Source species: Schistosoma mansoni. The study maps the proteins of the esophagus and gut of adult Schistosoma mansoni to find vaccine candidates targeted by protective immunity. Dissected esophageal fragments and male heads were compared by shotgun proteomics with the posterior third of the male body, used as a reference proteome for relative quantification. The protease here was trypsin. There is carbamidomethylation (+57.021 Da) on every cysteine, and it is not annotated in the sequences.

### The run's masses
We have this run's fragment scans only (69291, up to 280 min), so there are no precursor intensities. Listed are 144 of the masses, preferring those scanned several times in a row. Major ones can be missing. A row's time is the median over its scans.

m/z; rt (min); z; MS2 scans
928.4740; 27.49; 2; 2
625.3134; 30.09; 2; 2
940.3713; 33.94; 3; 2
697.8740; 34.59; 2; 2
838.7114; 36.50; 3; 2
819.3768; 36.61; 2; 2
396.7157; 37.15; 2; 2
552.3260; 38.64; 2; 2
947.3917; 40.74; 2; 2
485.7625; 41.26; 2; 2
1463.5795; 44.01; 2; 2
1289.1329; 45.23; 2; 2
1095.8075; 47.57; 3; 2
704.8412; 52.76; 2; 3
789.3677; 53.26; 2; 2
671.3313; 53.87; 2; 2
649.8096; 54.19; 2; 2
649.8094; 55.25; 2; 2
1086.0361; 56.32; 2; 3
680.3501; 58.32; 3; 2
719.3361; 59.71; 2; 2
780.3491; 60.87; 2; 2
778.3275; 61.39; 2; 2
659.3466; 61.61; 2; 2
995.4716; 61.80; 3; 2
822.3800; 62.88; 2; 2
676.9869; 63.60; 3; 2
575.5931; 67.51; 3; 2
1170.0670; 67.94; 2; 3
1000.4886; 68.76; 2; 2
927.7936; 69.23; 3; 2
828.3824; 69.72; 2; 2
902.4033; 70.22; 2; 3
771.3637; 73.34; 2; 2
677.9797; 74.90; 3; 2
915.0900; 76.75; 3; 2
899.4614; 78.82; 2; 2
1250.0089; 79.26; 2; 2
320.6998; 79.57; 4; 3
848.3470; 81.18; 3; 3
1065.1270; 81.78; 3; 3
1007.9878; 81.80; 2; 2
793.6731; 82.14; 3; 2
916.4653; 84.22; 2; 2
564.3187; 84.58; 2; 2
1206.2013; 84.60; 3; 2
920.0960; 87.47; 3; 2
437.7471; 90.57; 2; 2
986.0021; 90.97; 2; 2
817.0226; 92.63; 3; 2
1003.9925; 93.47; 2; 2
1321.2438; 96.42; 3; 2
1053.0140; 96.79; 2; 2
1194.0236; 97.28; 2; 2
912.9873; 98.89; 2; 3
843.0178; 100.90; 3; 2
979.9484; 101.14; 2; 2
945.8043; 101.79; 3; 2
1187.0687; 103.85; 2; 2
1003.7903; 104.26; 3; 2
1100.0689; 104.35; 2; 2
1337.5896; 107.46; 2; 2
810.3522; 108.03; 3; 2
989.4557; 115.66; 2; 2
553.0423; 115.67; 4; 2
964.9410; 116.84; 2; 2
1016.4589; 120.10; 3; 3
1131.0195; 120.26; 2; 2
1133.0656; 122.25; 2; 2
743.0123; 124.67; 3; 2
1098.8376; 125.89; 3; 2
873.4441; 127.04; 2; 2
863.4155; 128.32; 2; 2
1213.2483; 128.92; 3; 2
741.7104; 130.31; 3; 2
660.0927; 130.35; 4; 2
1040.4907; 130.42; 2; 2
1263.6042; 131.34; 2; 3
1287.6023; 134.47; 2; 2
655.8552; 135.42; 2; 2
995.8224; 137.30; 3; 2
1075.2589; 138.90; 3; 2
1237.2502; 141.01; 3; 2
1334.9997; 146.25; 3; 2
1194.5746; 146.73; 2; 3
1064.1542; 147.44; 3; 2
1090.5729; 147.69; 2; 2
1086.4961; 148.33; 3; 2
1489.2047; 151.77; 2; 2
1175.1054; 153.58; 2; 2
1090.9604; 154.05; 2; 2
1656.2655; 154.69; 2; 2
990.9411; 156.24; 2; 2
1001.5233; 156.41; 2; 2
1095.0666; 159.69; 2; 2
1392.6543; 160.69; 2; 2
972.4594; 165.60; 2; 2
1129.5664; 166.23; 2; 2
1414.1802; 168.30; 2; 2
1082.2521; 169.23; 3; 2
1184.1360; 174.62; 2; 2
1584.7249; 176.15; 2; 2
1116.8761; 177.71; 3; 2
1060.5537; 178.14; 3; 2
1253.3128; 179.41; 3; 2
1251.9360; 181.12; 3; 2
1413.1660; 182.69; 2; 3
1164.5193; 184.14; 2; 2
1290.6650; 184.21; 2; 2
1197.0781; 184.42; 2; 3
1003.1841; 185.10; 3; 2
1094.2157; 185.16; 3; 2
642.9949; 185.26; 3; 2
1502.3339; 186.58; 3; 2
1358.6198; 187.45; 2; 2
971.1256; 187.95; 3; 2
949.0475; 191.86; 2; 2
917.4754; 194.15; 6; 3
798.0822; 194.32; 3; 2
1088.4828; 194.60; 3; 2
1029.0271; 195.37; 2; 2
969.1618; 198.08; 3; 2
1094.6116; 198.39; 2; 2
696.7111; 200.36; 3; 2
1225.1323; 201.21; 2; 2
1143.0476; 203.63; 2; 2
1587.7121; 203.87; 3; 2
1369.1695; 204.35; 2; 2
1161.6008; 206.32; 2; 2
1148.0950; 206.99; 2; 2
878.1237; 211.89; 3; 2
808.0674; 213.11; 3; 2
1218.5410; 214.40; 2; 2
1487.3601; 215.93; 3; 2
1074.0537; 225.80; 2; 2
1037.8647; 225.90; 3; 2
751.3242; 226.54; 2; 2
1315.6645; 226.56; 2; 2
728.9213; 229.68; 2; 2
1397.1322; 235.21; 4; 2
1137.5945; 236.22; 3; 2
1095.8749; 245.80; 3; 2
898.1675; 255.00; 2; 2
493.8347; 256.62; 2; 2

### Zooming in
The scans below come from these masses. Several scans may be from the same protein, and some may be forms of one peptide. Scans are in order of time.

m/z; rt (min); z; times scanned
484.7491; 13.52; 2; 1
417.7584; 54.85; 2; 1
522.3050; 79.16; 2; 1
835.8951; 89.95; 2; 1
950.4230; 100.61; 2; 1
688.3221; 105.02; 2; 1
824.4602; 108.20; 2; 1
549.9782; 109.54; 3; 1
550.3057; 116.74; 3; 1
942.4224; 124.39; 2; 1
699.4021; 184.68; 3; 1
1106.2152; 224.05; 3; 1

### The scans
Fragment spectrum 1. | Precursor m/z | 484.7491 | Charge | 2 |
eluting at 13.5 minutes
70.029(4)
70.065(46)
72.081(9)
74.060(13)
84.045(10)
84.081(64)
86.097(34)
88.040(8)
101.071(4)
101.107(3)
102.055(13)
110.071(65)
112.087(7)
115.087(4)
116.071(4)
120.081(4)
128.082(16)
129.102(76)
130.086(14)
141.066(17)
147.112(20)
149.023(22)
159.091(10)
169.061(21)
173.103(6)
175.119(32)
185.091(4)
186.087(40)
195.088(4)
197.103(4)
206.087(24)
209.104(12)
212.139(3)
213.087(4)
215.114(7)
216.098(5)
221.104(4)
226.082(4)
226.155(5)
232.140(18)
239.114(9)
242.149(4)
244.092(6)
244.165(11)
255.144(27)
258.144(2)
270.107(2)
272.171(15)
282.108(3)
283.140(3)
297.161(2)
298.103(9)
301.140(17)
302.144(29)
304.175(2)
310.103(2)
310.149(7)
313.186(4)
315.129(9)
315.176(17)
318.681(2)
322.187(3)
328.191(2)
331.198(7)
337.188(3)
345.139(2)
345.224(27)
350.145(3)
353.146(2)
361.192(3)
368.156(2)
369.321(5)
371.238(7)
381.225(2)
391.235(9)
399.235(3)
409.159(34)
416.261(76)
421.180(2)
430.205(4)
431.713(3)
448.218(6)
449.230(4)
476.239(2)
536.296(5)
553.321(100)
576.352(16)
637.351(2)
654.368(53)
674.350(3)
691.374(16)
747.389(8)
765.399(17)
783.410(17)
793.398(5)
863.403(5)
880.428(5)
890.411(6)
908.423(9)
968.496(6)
Marked peaks: y1 +R 175.119, y2 +G 232.140, y3 +L 345.224, y4 +A 416.261, y5 +H 553.321, y6 +T 654.368, y7 +E 783.410, y8^2 +N 449.230, b2 +AN 186.087, b3 +E 315.129, y2-NH3 215.114, y4-NH3 399.235, y5-NH3 536.296, y6-H2O^2 318.681, y7-H2O 765.399, y8-NH3 880.428, b2-NH3 169.061, b3-NH3 298.103, parent-NH3^2 476.239, parent 968.496, internal HA 209.104, internal NE-CO 216.098, internal TH-H2O 221.104, internal NE-H2O 226.082, internal TH 239.114, internal ALG 242.149, internal NE 244.092, internal THA 310.149, internal HAL 322.187, internal NET 345.139, internal ETH-H2O 350.145, internal ETH 368.156, imm. T 74.060, imm. E-H2O 84.045, imm. L/I 86.097, imm. E 102.055, imm. H 110.071, imm. R-NH3 112.087
Top candidate: ANETHALGR
Est. probability: 99%
Source protein: Putative tropinone reductase (G4VFX0)

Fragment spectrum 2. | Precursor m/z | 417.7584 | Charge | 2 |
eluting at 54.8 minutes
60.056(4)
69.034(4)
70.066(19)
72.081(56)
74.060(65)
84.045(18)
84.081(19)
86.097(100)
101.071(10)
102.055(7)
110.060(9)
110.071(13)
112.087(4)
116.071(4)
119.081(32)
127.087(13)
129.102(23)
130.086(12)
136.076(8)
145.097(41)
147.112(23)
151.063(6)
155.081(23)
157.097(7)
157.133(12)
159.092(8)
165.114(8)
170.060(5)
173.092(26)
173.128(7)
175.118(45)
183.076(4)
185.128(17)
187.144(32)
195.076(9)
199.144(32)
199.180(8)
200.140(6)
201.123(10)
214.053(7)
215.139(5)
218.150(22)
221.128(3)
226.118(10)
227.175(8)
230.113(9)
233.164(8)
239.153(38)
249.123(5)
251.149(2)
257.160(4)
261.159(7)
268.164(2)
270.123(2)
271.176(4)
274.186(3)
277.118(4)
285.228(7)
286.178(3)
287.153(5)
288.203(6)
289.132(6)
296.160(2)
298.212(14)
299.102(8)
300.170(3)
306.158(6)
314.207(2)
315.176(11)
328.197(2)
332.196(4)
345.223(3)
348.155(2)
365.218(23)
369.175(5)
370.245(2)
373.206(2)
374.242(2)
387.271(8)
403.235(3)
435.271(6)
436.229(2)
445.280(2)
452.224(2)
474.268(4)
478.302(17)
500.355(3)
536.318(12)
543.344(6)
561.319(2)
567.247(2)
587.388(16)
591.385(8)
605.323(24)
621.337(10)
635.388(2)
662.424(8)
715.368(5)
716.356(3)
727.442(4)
Marked peaks: y1 +K 147.112, y2 +A 218.150, y3 +F 365.218, y4 +L 478.302, y5 +I 591.385, y6 +A 662.424, b2 +AT 173.092, y1-H2O 129.102, y1-NH3 130.086, y2-H2O 200.140, y2-NH3 201.123, b2-H2O 155.081, b3-H2O 226.118, a2 145.097, internal TAI-H2O 268.164, internal TAI 286.178, internal AIL 298.212, internal LFA 332.196, internal ILF 374.242, internal AILF 445.280, imm. T 74.060, imm. K-NH3 84.081, imm. L/I 86.097
Top candidate: ATAILFAK
Est. probability: 99%
Source protein: Putative tropinone reductase (G4VFX0)

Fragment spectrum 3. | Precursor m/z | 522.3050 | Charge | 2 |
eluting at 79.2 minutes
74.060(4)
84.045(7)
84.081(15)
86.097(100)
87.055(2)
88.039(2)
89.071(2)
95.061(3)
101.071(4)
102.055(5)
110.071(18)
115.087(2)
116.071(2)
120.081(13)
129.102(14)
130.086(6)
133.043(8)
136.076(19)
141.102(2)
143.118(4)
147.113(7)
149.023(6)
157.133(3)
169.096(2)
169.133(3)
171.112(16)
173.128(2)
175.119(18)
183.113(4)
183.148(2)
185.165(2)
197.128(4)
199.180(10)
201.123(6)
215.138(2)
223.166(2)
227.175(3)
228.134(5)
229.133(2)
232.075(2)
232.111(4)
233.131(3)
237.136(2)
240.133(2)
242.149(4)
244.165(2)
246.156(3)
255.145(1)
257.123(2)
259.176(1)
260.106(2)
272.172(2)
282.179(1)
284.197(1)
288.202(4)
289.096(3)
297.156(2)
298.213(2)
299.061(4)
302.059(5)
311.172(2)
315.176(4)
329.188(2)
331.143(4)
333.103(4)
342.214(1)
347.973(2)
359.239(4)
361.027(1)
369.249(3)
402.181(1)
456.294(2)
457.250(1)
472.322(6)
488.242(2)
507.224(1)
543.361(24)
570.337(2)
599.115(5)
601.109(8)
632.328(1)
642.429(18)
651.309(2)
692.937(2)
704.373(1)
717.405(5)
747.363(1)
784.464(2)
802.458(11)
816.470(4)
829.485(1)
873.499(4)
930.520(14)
Marked peaks: y1 +R 175.119, y2 +A 246.156, y3 +I 359.239, y4 +L 472.322, y5 +A 543.361, y6 +V 642.429, y7 +C 802.458, y8 +A 873.499, y9 +G 930.520, b2 +LG 171.112, b3 +A 242.149, b4 +C 402.181, y2-NH3 229.133, y3-NH3 342.214, y9-NH3^2 457.250, a2 143.118, internal LI-CO 199.180, internal LI 227.175, internal AC 232.075, internal CV-CO 232.111, internal CV 260.106, internal VAL 284.197, internal GAC 289.096, internal ALI 298.213, internal ACV 331.143, internal ALIA 369.249, imm. L/I 86.097, imm. C(cam) 133.043
Top candidate: LGACVALIAR
Est. probability: 99%
Source protein: Putative tropinone reductase (G4VFX0)

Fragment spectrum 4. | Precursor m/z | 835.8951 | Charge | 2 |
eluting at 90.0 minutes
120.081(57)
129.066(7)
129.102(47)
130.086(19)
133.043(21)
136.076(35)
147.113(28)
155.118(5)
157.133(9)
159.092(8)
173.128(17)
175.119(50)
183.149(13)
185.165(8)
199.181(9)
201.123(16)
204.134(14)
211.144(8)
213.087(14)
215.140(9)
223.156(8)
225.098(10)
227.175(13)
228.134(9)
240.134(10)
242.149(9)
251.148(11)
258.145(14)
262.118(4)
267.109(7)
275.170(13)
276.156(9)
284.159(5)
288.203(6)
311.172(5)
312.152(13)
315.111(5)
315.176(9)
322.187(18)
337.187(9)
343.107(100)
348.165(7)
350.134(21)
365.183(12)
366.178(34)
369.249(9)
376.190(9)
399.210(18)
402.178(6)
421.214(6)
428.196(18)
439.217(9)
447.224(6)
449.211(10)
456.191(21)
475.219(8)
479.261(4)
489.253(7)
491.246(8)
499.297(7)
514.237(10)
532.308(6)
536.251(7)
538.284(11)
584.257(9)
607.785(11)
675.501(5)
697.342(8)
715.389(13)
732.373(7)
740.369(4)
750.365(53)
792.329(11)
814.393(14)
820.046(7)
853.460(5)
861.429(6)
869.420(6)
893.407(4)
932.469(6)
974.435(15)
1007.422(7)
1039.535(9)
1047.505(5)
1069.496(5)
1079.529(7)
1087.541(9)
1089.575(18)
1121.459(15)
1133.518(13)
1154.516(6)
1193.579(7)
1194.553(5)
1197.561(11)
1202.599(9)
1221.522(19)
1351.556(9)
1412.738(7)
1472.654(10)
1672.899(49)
Marked peaks: y1 +K 147.113, y2 +E 276.156, y3 +Y 439.217, y4 +V 538.284, y6 +PD 750.365, y9 +ISH 1087.541, b3 +[Gln->pyro-Glu]-QAC 343.107, b4 +I 456.191, b5 +Q 584.257, b6 +I 697.342, b10 1133.518, y1-H2O 129.102, y1-NH3 130.086, y2-H2O 258.145, y3-H2O 421.214, y7-H2O 869.420, b11-H2O^2 607.785, a3 315.111, a4 428.196, internal CIQ 402.178, internal HPDV 449.211, internal PDVY 475.219, imm. C(cam) 133.043, imm. Y 136.076
Top candidate: [Gln->pyro-Glu]-QACIQISHPDVYEK
Est. probability: 99%
Source protein: Putative tropinone reductase (G4VFX0)
Further peaks fit a co-eluting peptide: VEHLNFAEEAGSLAGK (2+, m/z 836.42): y2 204.134, y3 275.170, b3 366.178, b4 479.261, y6 532.308, b6 740.369, y9 861.429, y10 932.469, b9 1069.496, y11 1079.529, y12 1193.579

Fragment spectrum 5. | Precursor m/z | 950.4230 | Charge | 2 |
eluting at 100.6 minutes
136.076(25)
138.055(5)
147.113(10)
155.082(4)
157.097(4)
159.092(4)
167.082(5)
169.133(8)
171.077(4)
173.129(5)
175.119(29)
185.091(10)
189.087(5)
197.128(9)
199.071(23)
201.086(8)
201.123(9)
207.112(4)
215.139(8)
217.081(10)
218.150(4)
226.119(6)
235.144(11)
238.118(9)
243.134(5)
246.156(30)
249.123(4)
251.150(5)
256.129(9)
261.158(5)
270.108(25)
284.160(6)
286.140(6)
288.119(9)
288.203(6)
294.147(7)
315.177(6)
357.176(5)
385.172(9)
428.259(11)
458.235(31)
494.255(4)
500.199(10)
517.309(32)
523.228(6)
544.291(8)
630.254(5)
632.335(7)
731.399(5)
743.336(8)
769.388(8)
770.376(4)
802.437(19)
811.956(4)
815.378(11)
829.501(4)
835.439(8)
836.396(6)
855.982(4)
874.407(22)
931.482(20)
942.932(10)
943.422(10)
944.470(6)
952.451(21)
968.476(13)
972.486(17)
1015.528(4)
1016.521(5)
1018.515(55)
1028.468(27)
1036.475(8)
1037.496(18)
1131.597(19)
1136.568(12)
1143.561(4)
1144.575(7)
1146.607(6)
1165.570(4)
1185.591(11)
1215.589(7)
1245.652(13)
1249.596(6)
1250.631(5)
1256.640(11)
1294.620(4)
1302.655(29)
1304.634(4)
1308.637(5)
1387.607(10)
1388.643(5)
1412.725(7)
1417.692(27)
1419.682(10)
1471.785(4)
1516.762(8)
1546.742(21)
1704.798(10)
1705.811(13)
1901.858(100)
Marked peaks: y1 +K 147.113, y2 +M[Oxidation] 294.147, y4 +HL 544.291, y6 +YE 836.396, y8 +AE 1036.475, y10 +NV 1249.596, b2 +DT 217.081, b3 +A 288.119, y10-CH4SO 1185.591, y12-CH4SO 1419.682, b2-H2O 199.071, b3-H2O 270.108, a2 189.087, imm. Y 136.076
Top candidate: DTAESFNVAEYEHLM[Oxidation]K
Est. probability: 90%
Source protein: Putative tropinone reductase (G4VFX0)

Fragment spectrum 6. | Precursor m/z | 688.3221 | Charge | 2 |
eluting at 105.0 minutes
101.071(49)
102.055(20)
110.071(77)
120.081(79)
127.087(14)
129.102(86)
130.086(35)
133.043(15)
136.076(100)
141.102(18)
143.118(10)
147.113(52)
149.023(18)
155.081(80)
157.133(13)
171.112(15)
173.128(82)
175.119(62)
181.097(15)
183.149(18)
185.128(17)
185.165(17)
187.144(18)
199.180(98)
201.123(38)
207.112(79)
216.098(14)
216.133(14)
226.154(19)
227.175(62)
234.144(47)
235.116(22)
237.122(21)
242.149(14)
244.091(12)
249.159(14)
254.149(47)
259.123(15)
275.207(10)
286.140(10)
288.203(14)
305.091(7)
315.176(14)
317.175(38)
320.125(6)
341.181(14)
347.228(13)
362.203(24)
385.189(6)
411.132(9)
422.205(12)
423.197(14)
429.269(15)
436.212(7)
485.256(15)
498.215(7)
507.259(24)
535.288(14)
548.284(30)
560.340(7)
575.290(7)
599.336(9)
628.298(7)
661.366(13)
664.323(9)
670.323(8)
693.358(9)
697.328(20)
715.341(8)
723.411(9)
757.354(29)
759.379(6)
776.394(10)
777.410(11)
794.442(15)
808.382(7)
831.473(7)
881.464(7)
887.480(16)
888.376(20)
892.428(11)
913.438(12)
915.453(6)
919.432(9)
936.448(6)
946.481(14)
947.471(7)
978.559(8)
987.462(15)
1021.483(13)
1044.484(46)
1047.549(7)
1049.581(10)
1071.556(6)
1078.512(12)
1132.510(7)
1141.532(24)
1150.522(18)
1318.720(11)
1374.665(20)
Marked peaks: y1 +K 147.113, y2 +S 234.144, y3 +I 347.228, y4 +C 507.259, y5 +Y 670.323, y6 +S 757.354, y8 +VM 987.462, y9 +G 1044.484, y10 +P 1141.532, y1-H2O 129.102, y1-NH3 130.086, y2-H2O 216.133, a2 207.112, internal PGV 254.149, internal PGVM 385.189, internal SYC 411.132, imm. F 120.081, imm. C(cam) 133.043, imm. Y 136.076
Top candidate: SFPGVMSYCISK
Est. probability: 99%
Source protein: Putative tropinone reductase (G4VFX0)
Further peaks fit a co-eluting peptide: SIQTDGLLWGASK (2+, m/z 688.37): b2 201.123, y4 362.203, y5 548.284, y6 661.366, y8 831.473, y10 1047.549

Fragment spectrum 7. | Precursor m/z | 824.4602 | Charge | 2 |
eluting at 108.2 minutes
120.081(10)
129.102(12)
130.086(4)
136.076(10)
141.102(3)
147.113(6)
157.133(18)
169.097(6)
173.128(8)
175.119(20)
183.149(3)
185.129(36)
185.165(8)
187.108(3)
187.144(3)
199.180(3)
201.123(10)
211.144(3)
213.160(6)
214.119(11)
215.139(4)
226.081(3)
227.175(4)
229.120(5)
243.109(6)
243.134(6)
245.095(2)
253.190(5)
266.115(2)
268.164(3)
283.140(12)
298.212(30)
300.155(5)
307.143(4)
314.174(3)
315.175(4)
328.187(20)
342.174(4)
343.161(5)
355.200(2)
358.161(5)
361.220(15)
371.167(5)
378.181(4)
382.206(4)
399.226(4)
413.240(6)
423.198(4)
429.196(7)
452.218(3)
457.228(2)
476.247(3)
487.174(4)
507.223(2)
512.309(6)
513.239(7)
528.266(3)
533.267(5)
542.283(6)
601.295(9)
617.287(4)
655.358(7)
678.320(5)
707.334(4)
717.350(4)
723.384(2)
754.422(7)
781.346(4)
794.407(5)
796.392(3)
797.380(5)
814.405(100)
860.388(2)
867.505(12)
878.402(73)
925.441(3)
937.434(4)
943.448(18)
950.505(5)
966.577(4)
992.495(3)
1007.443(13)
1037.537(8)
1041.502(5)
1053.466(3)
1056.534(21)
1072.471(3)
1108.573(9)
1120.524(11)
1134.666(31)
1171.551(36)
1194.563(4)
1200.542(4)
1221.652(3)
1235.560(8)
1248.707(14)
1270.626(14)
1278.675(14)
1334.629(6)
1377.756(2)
Marked peaks: y1 +R 175.119, y5 655.358, y6 +V 754.422, y7 +I 867.505, y8 +V 966.577, y10 +PA 1134.666, y11 +N 1248.707, b2 +VN 214.119, b3-H2O 283.140, b4-H2O 382.206
Top candidate: VNSVNPAVIVTELHR
Est. probability: 90%
Source protein: Putative tropinone reductase (G4VFX0)

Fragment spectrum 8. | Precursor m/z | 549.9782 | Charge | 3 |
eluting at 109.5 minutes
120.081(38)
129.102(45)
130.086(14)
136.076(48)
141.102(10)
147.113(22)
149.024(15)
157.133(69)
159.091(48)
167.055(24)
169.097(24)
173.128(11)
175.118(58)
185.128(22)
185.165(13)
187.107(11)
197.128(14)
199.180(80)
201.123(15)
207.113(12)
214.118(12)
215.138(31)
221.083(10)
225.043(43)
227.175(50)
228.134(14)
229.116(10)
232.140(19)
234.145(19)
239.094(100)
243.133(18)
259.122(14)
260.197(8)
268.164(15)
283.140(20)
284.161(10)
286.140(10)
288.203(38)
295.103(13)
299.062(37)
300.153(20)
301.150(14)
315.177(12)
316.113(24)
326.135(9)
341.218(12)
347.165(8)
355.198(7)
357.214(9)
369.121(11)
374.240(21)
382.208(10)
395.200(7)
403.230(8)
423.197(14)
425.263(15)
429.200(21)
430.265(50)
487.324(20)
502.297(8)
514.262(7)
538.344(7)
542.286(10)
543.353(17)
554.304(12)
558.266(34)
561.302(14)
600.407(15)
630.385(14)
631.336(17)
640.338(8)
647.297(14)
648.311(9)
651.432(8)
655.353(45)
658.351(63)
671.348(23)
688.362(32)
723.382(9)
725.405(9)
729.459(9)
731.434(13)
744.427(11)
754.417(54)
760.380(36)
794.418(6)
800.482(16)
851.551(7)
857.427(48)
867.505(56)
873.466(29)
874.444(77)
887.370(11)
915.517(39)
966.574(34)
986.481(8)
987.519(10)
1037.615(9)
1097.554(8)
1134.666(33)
Same neutral mass as scan 7, at another charge. Recurring here: scan 7's b2, y1, y5, y6, y7, y8 and y10.
Marked peaks: y1 +R 175.118, y3 +LH 425.263, y4 +E 554.304, y5 +T 655.353, y6 +V 754.417, y7 +I 867.505, y8 +V 966.574, y9 +A 1037.615, y10 +P 1134.666, b2 +VN 214.118, b3 +S 301.150, b5 +VN 514.262, b3-H2O 283.140, b4-H2O 382.208
Top candidate: VNSVNPAVIVTELHR
Est. probability: 99%
Source protein: Putative tropinone reductase (G4VFX0)

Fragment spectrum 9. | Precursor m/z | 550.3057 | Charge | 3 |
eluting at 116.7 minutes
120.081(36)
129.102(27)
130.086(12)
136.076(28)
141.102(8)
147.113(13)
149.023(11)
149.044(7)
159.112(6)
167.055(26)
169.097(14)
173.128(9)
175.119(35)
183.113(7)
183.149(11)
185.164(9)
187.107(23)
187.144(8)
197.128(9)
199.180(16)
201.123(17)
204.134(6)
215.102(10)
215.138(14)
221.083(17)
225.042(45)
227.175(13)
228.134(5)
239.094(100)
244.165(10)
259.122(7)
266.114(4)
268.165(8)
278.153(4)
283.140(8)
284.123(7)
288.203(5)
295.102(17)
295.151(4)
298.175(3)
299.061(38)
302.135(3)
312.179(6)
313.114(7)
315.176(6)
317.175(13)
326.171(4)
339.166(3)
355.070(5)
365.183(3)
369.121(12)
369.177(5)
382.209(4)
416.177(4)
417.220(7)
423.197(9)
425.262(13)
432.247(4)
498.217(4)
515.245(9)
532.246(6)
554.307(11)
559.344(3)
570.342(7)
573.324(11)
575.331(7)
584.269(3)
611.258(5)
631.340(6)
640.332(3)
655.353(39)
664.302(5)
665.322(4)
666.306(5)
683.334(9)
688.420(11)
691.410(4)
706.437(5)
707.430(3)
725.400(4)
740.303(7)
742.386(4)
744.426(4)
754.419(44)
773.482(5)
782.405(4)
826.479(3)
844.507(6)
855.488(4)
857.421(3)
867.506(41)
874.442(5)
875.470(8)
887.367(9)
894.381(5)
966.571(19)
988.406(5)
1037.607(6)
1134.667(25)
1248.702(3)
Against scan 8, the neutral mass is about 0.98 Da heavier. The peaks in common include that scan's y3, y4, y5, y6, y7, y8, y9 and y10. Shifted by that mass: scan 8's b2 to 215.102, b3 to 302.135, b5 to 515.245.
Marked peaks: y1 +R 175.119, y2 +H 312.179, y3 +L 425.262, y4 +E 554.307, y5 +T 655.353, y6 +V 754.419, y7 +I 867.506, y8 +V 966.571, y9 +A 1037.607, y10 +P 1134.667, y11 +N 1248.702, b2 +VN[Deamidated] 215.102, b3 +S 302.135, b5 +VN 515.245, b7 +PA 683.334, b8 +V 782.405, y2-NH3 295.151, b3-H2O 284.123, b5-NH3 498.217, b7-H2O 665.322, b7-NH3 666.306, a2 187.107, internal PAV 268.165, internal NPA 283.140, internal VNPA 382.209, internal N[Deamidated]SVN 416.177
Top candidate: VN[Deamidated]SVNPAVIVTELHR
Est. probability: 98%
Source protein: Putative tropinone reductase (G4VFX0)

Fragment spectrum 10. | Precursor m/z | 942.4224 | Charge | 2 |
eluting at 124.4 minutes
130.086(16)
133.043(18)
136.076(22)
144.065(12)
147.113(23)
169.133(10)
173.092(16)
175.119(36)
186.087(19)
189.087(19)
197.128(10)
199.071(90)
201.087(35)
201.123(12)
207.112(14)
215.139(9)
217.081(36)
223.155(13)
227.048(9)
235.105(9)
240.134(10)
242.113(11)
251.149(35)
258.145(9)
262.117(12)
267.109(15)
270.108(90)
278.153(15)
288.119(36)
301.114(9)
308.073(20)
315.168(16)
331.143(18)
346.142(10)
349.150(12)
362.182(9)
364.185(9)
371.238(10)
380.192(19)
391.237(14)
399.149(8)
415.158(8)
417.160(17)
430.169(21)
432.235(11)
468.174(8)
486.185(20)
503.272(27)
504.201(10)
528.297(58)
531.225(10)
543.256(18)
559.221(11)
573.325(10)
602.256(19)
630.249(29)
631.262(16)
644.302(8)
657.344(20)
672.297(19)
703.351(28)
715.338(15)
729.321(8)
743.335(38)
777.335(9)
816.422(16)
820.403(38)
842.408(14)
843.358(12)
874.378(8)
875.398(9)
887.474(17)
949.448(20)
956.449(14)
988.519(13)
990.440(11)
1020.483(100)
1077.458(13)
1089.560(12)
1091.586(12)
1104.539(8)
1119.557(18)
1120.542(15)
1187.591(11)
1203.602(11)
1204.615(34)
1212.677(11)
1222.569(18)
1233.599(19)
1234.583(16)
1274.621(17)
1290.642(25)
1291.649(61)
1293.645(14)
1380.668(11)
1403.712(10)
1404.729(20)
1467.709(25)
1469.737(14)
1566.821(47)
Relative to scan 5, the neutral mass is about 16.00 Da lighter. Recurring here: that scan's b2, b3 and y1. Shifted by that mass: scan 5's y2 to 278.153, y4 to 528.297, y6 to 820.403, y8 to 1020.483, y10 to 1233.599.
Marked peaks: y1 +K 147.113, y2 +M 278.153, y3 +L 391.237, y4 +H 528.297, y5 +E 657.344, y6 +Y 820.403, y7 +E 949.448, y8 +A 1020.483, y9 +V 1119.557, y10 +N 1233.599, y11 +F 1380.668, y12 +S 1467.709, b2 +DT 217.081, b3 +A 288.119, b4 +E 417.160, b5 +S 504.201, y1-NH3 130.086, b2-H2O 199.071, b3-H2O 270.108, b4-H2O 399.149, b5-H2O 486.185, a2 189.087, internal SFN 349.150, internal EHL-H2O 362.182, internal EHL 380.192, internal YEHL 543.256, imm. Y 136.076
Top candidate: DTAESFNVAEYEHLMK
Est. probability: 90%
Source protein: Putative tropinone reductase (G4VFX0)
Further peaks fit a co-eluting peptide: AVCM[Oxidation]LSNTTAIAEAWAR (2+, m/z 940.95): y1 175.119, b3 331.143, y3 432.235, y4 503.272, y6 703.351, y8 887.474, y9 988.519, y12 1290.642

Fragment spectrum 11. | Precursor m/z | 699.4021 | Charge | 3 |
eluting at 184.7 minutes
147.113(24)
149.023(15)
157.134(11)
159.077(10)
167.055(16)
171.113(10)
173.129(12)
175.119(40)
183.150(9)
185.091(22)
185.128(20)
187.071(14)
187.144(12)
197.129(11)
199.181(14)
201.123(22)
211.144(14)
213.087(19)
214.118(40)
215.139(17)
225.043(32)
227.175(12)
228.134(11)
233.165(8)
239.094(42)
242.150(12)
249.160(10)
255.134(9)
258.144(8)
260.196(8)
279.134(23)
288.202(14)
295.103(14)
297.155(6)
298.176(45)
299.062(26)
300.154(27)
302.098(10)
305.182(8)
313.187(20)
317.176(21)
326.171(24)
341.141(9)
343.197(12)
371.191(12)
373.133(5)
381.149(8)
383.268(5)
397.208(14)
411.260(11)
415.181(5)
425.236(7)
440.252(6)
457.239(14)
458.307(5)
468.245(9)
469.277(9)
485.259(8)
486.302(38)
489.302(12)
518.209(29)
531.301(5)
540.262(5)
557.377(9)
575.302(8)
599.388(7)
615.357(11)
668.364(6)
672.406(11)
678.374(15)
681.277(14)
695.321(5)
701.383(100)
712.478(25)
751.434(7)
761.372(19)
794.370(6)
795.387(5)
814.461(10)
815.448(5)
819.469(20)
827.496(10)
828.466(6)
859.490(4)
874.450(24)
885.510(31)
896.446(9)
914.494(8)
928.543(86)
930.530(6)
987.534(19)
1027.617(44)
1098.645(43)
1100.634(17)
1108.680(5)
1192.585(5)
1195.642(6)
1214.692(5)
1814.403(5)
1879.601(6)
Marked peaks: y1 +K 147.113, y3 +AS 305.182, y5 +LA 489.302, y7 +PD 701.383, y8 +I 814.461, y9 +A 885.510, b2 +VN 214.118, b3 +V 313.187, b4-NH3 397.208, b5-NH3 468.245
Top candidate: VNVTAAITLTNLAIPDLAASK
Est. probability: 90%
Source protein: Putative tropinone reductase (G4VFX0)

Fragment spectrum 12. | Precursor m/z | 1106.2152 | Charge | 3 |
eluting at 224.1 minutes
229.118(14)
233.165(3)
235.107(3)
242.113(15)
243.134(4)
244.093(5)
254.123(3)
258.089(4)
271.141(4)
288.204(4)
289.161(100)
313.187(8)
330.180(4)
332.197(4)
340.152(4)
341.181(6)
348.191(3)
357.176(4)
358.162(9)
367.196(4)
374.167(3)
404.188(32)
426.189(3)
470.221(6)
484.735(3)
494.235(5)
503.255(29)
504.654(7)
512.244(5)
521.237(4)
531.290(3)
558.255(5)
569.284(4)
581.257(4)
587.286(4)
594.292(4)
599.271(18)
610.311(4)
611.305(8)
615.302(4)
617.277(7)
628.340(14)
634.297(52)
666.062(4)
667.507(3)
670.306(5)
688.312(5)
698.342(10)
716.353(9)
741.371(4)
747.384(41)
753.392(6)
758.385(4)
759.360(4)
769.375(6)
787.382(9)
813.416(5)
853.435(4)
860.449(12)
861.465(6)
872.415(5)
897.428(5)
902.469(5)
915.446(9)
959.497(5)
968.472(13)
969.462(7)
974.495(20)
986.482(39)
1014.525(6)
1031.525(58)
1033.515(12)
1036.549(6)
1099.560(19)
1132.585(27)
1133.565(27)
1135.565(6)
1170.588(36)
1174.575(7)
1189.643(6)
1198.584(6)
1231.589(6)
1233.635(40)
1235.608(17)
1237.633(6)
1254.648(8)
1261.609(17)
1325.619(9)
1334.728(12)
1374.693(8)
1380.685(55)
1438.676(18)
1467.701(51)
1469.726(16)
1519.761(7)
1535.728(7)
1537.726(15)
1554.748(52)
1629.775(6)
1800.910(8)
Marked peaks: y3 +GGR 289.161, y4 +D 404.188, y5 +V 503.255, y6 +M 634.297, y7 +L 747.384, y8 +L 860.449, y9 +N 974.495, y10 +G 1031.525, y11 +T 1132.585, y12 +T 1233.635, y13 +F 1380.685, y14 +S 1467.701, y15 +S 1554.748, y16^2 +A 813.416, b6 617.277, b7 +V 716.353, b8 +A 787.382, b9 +Q 915.446, b10 +A 986.482, b11 +I 1099.560, b12 +A 1170.588, y15-NH3 1537.726, b3-H2O 242.113, b4-H2O 341.181, b5-H2O 470.221, b6-H2O 599.271, b7-H2O 698.342, b8-H2O 769.375, b9-H2O 897.428, b10-H2O 968.472, b10-NH3 969.462, internal VE 229.118, internal SF 235.107, internal AQA 271.141, internal QAI 313.187, internal FLS-H2O 330.180, internal IAF 332.197, internal VEE-H2O 340.152, internal FLS 348.191, internal VEE 358.162, internal TTGN 374.167
Top candidate: TGTVEEVAQAIAFLSSSASSFTTGNLLMVDGGR
Est. probability: 99%
Source protein: Putative tropinone reductase (G4VFX0)

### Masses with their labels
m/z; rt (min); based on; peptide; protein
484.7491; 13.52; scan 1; ANETHALGR; Putative tropinone reductase (G4VFX0)
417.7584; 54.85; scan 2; ATAILFAK; Putative tropinone reductase (G4VFX0)
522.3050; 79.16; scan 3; LGACVALIAR; Putative tropinone reductase (G4VFX0)
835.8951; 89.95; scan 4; [Gln->pyro-Glu]-QACIQISHPDVYEK; Putative tropinone reductase (G4VFX0)
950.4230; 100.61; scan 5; DTAESFNVAEYEHLM[Oxidation]K; Putative tropinone reductase (G4VFX0)
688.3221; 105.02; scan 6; SFPGVMSYCISK; Putative tropinone reductase (G4VFX0)
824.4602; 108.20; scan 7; VNSVNPAVIVTELHR; Putative tropinone reductase (G4VFX0)
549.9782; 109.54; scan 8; VNSVNPAVIVTELHR; Putative tropinone reductase (G4VFX0)
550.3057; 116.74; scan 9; VN[Deamidated]SVNPAVIVTELHR; Putative tropinone reductase (G4VFX0)
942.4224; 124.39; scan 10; DTAESFNVAEYEHLMK; Putative tropinone reductase (G4VFX0)
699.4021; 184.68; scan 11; VNVTAAITLTNLAIPDLAASK; Putative tropinone reductase (G4VFX0)
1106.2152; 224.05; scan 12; TGTVEEVAQAIAFLSSSASSFTTGNLLMVDGGR; Putative tropinone reductase (G4VFX0)

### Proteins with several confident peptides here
- Scans 1, 2, 3, 4, 5, 6, 7, 8, 9, 10, 11 and 12: 9 peptides of Putative tropinone reductase (G4VFX0). These scans cover residues 21-38, 48-61, 106-142, 156-167, 188-202 and 218-259 of its 265 residues.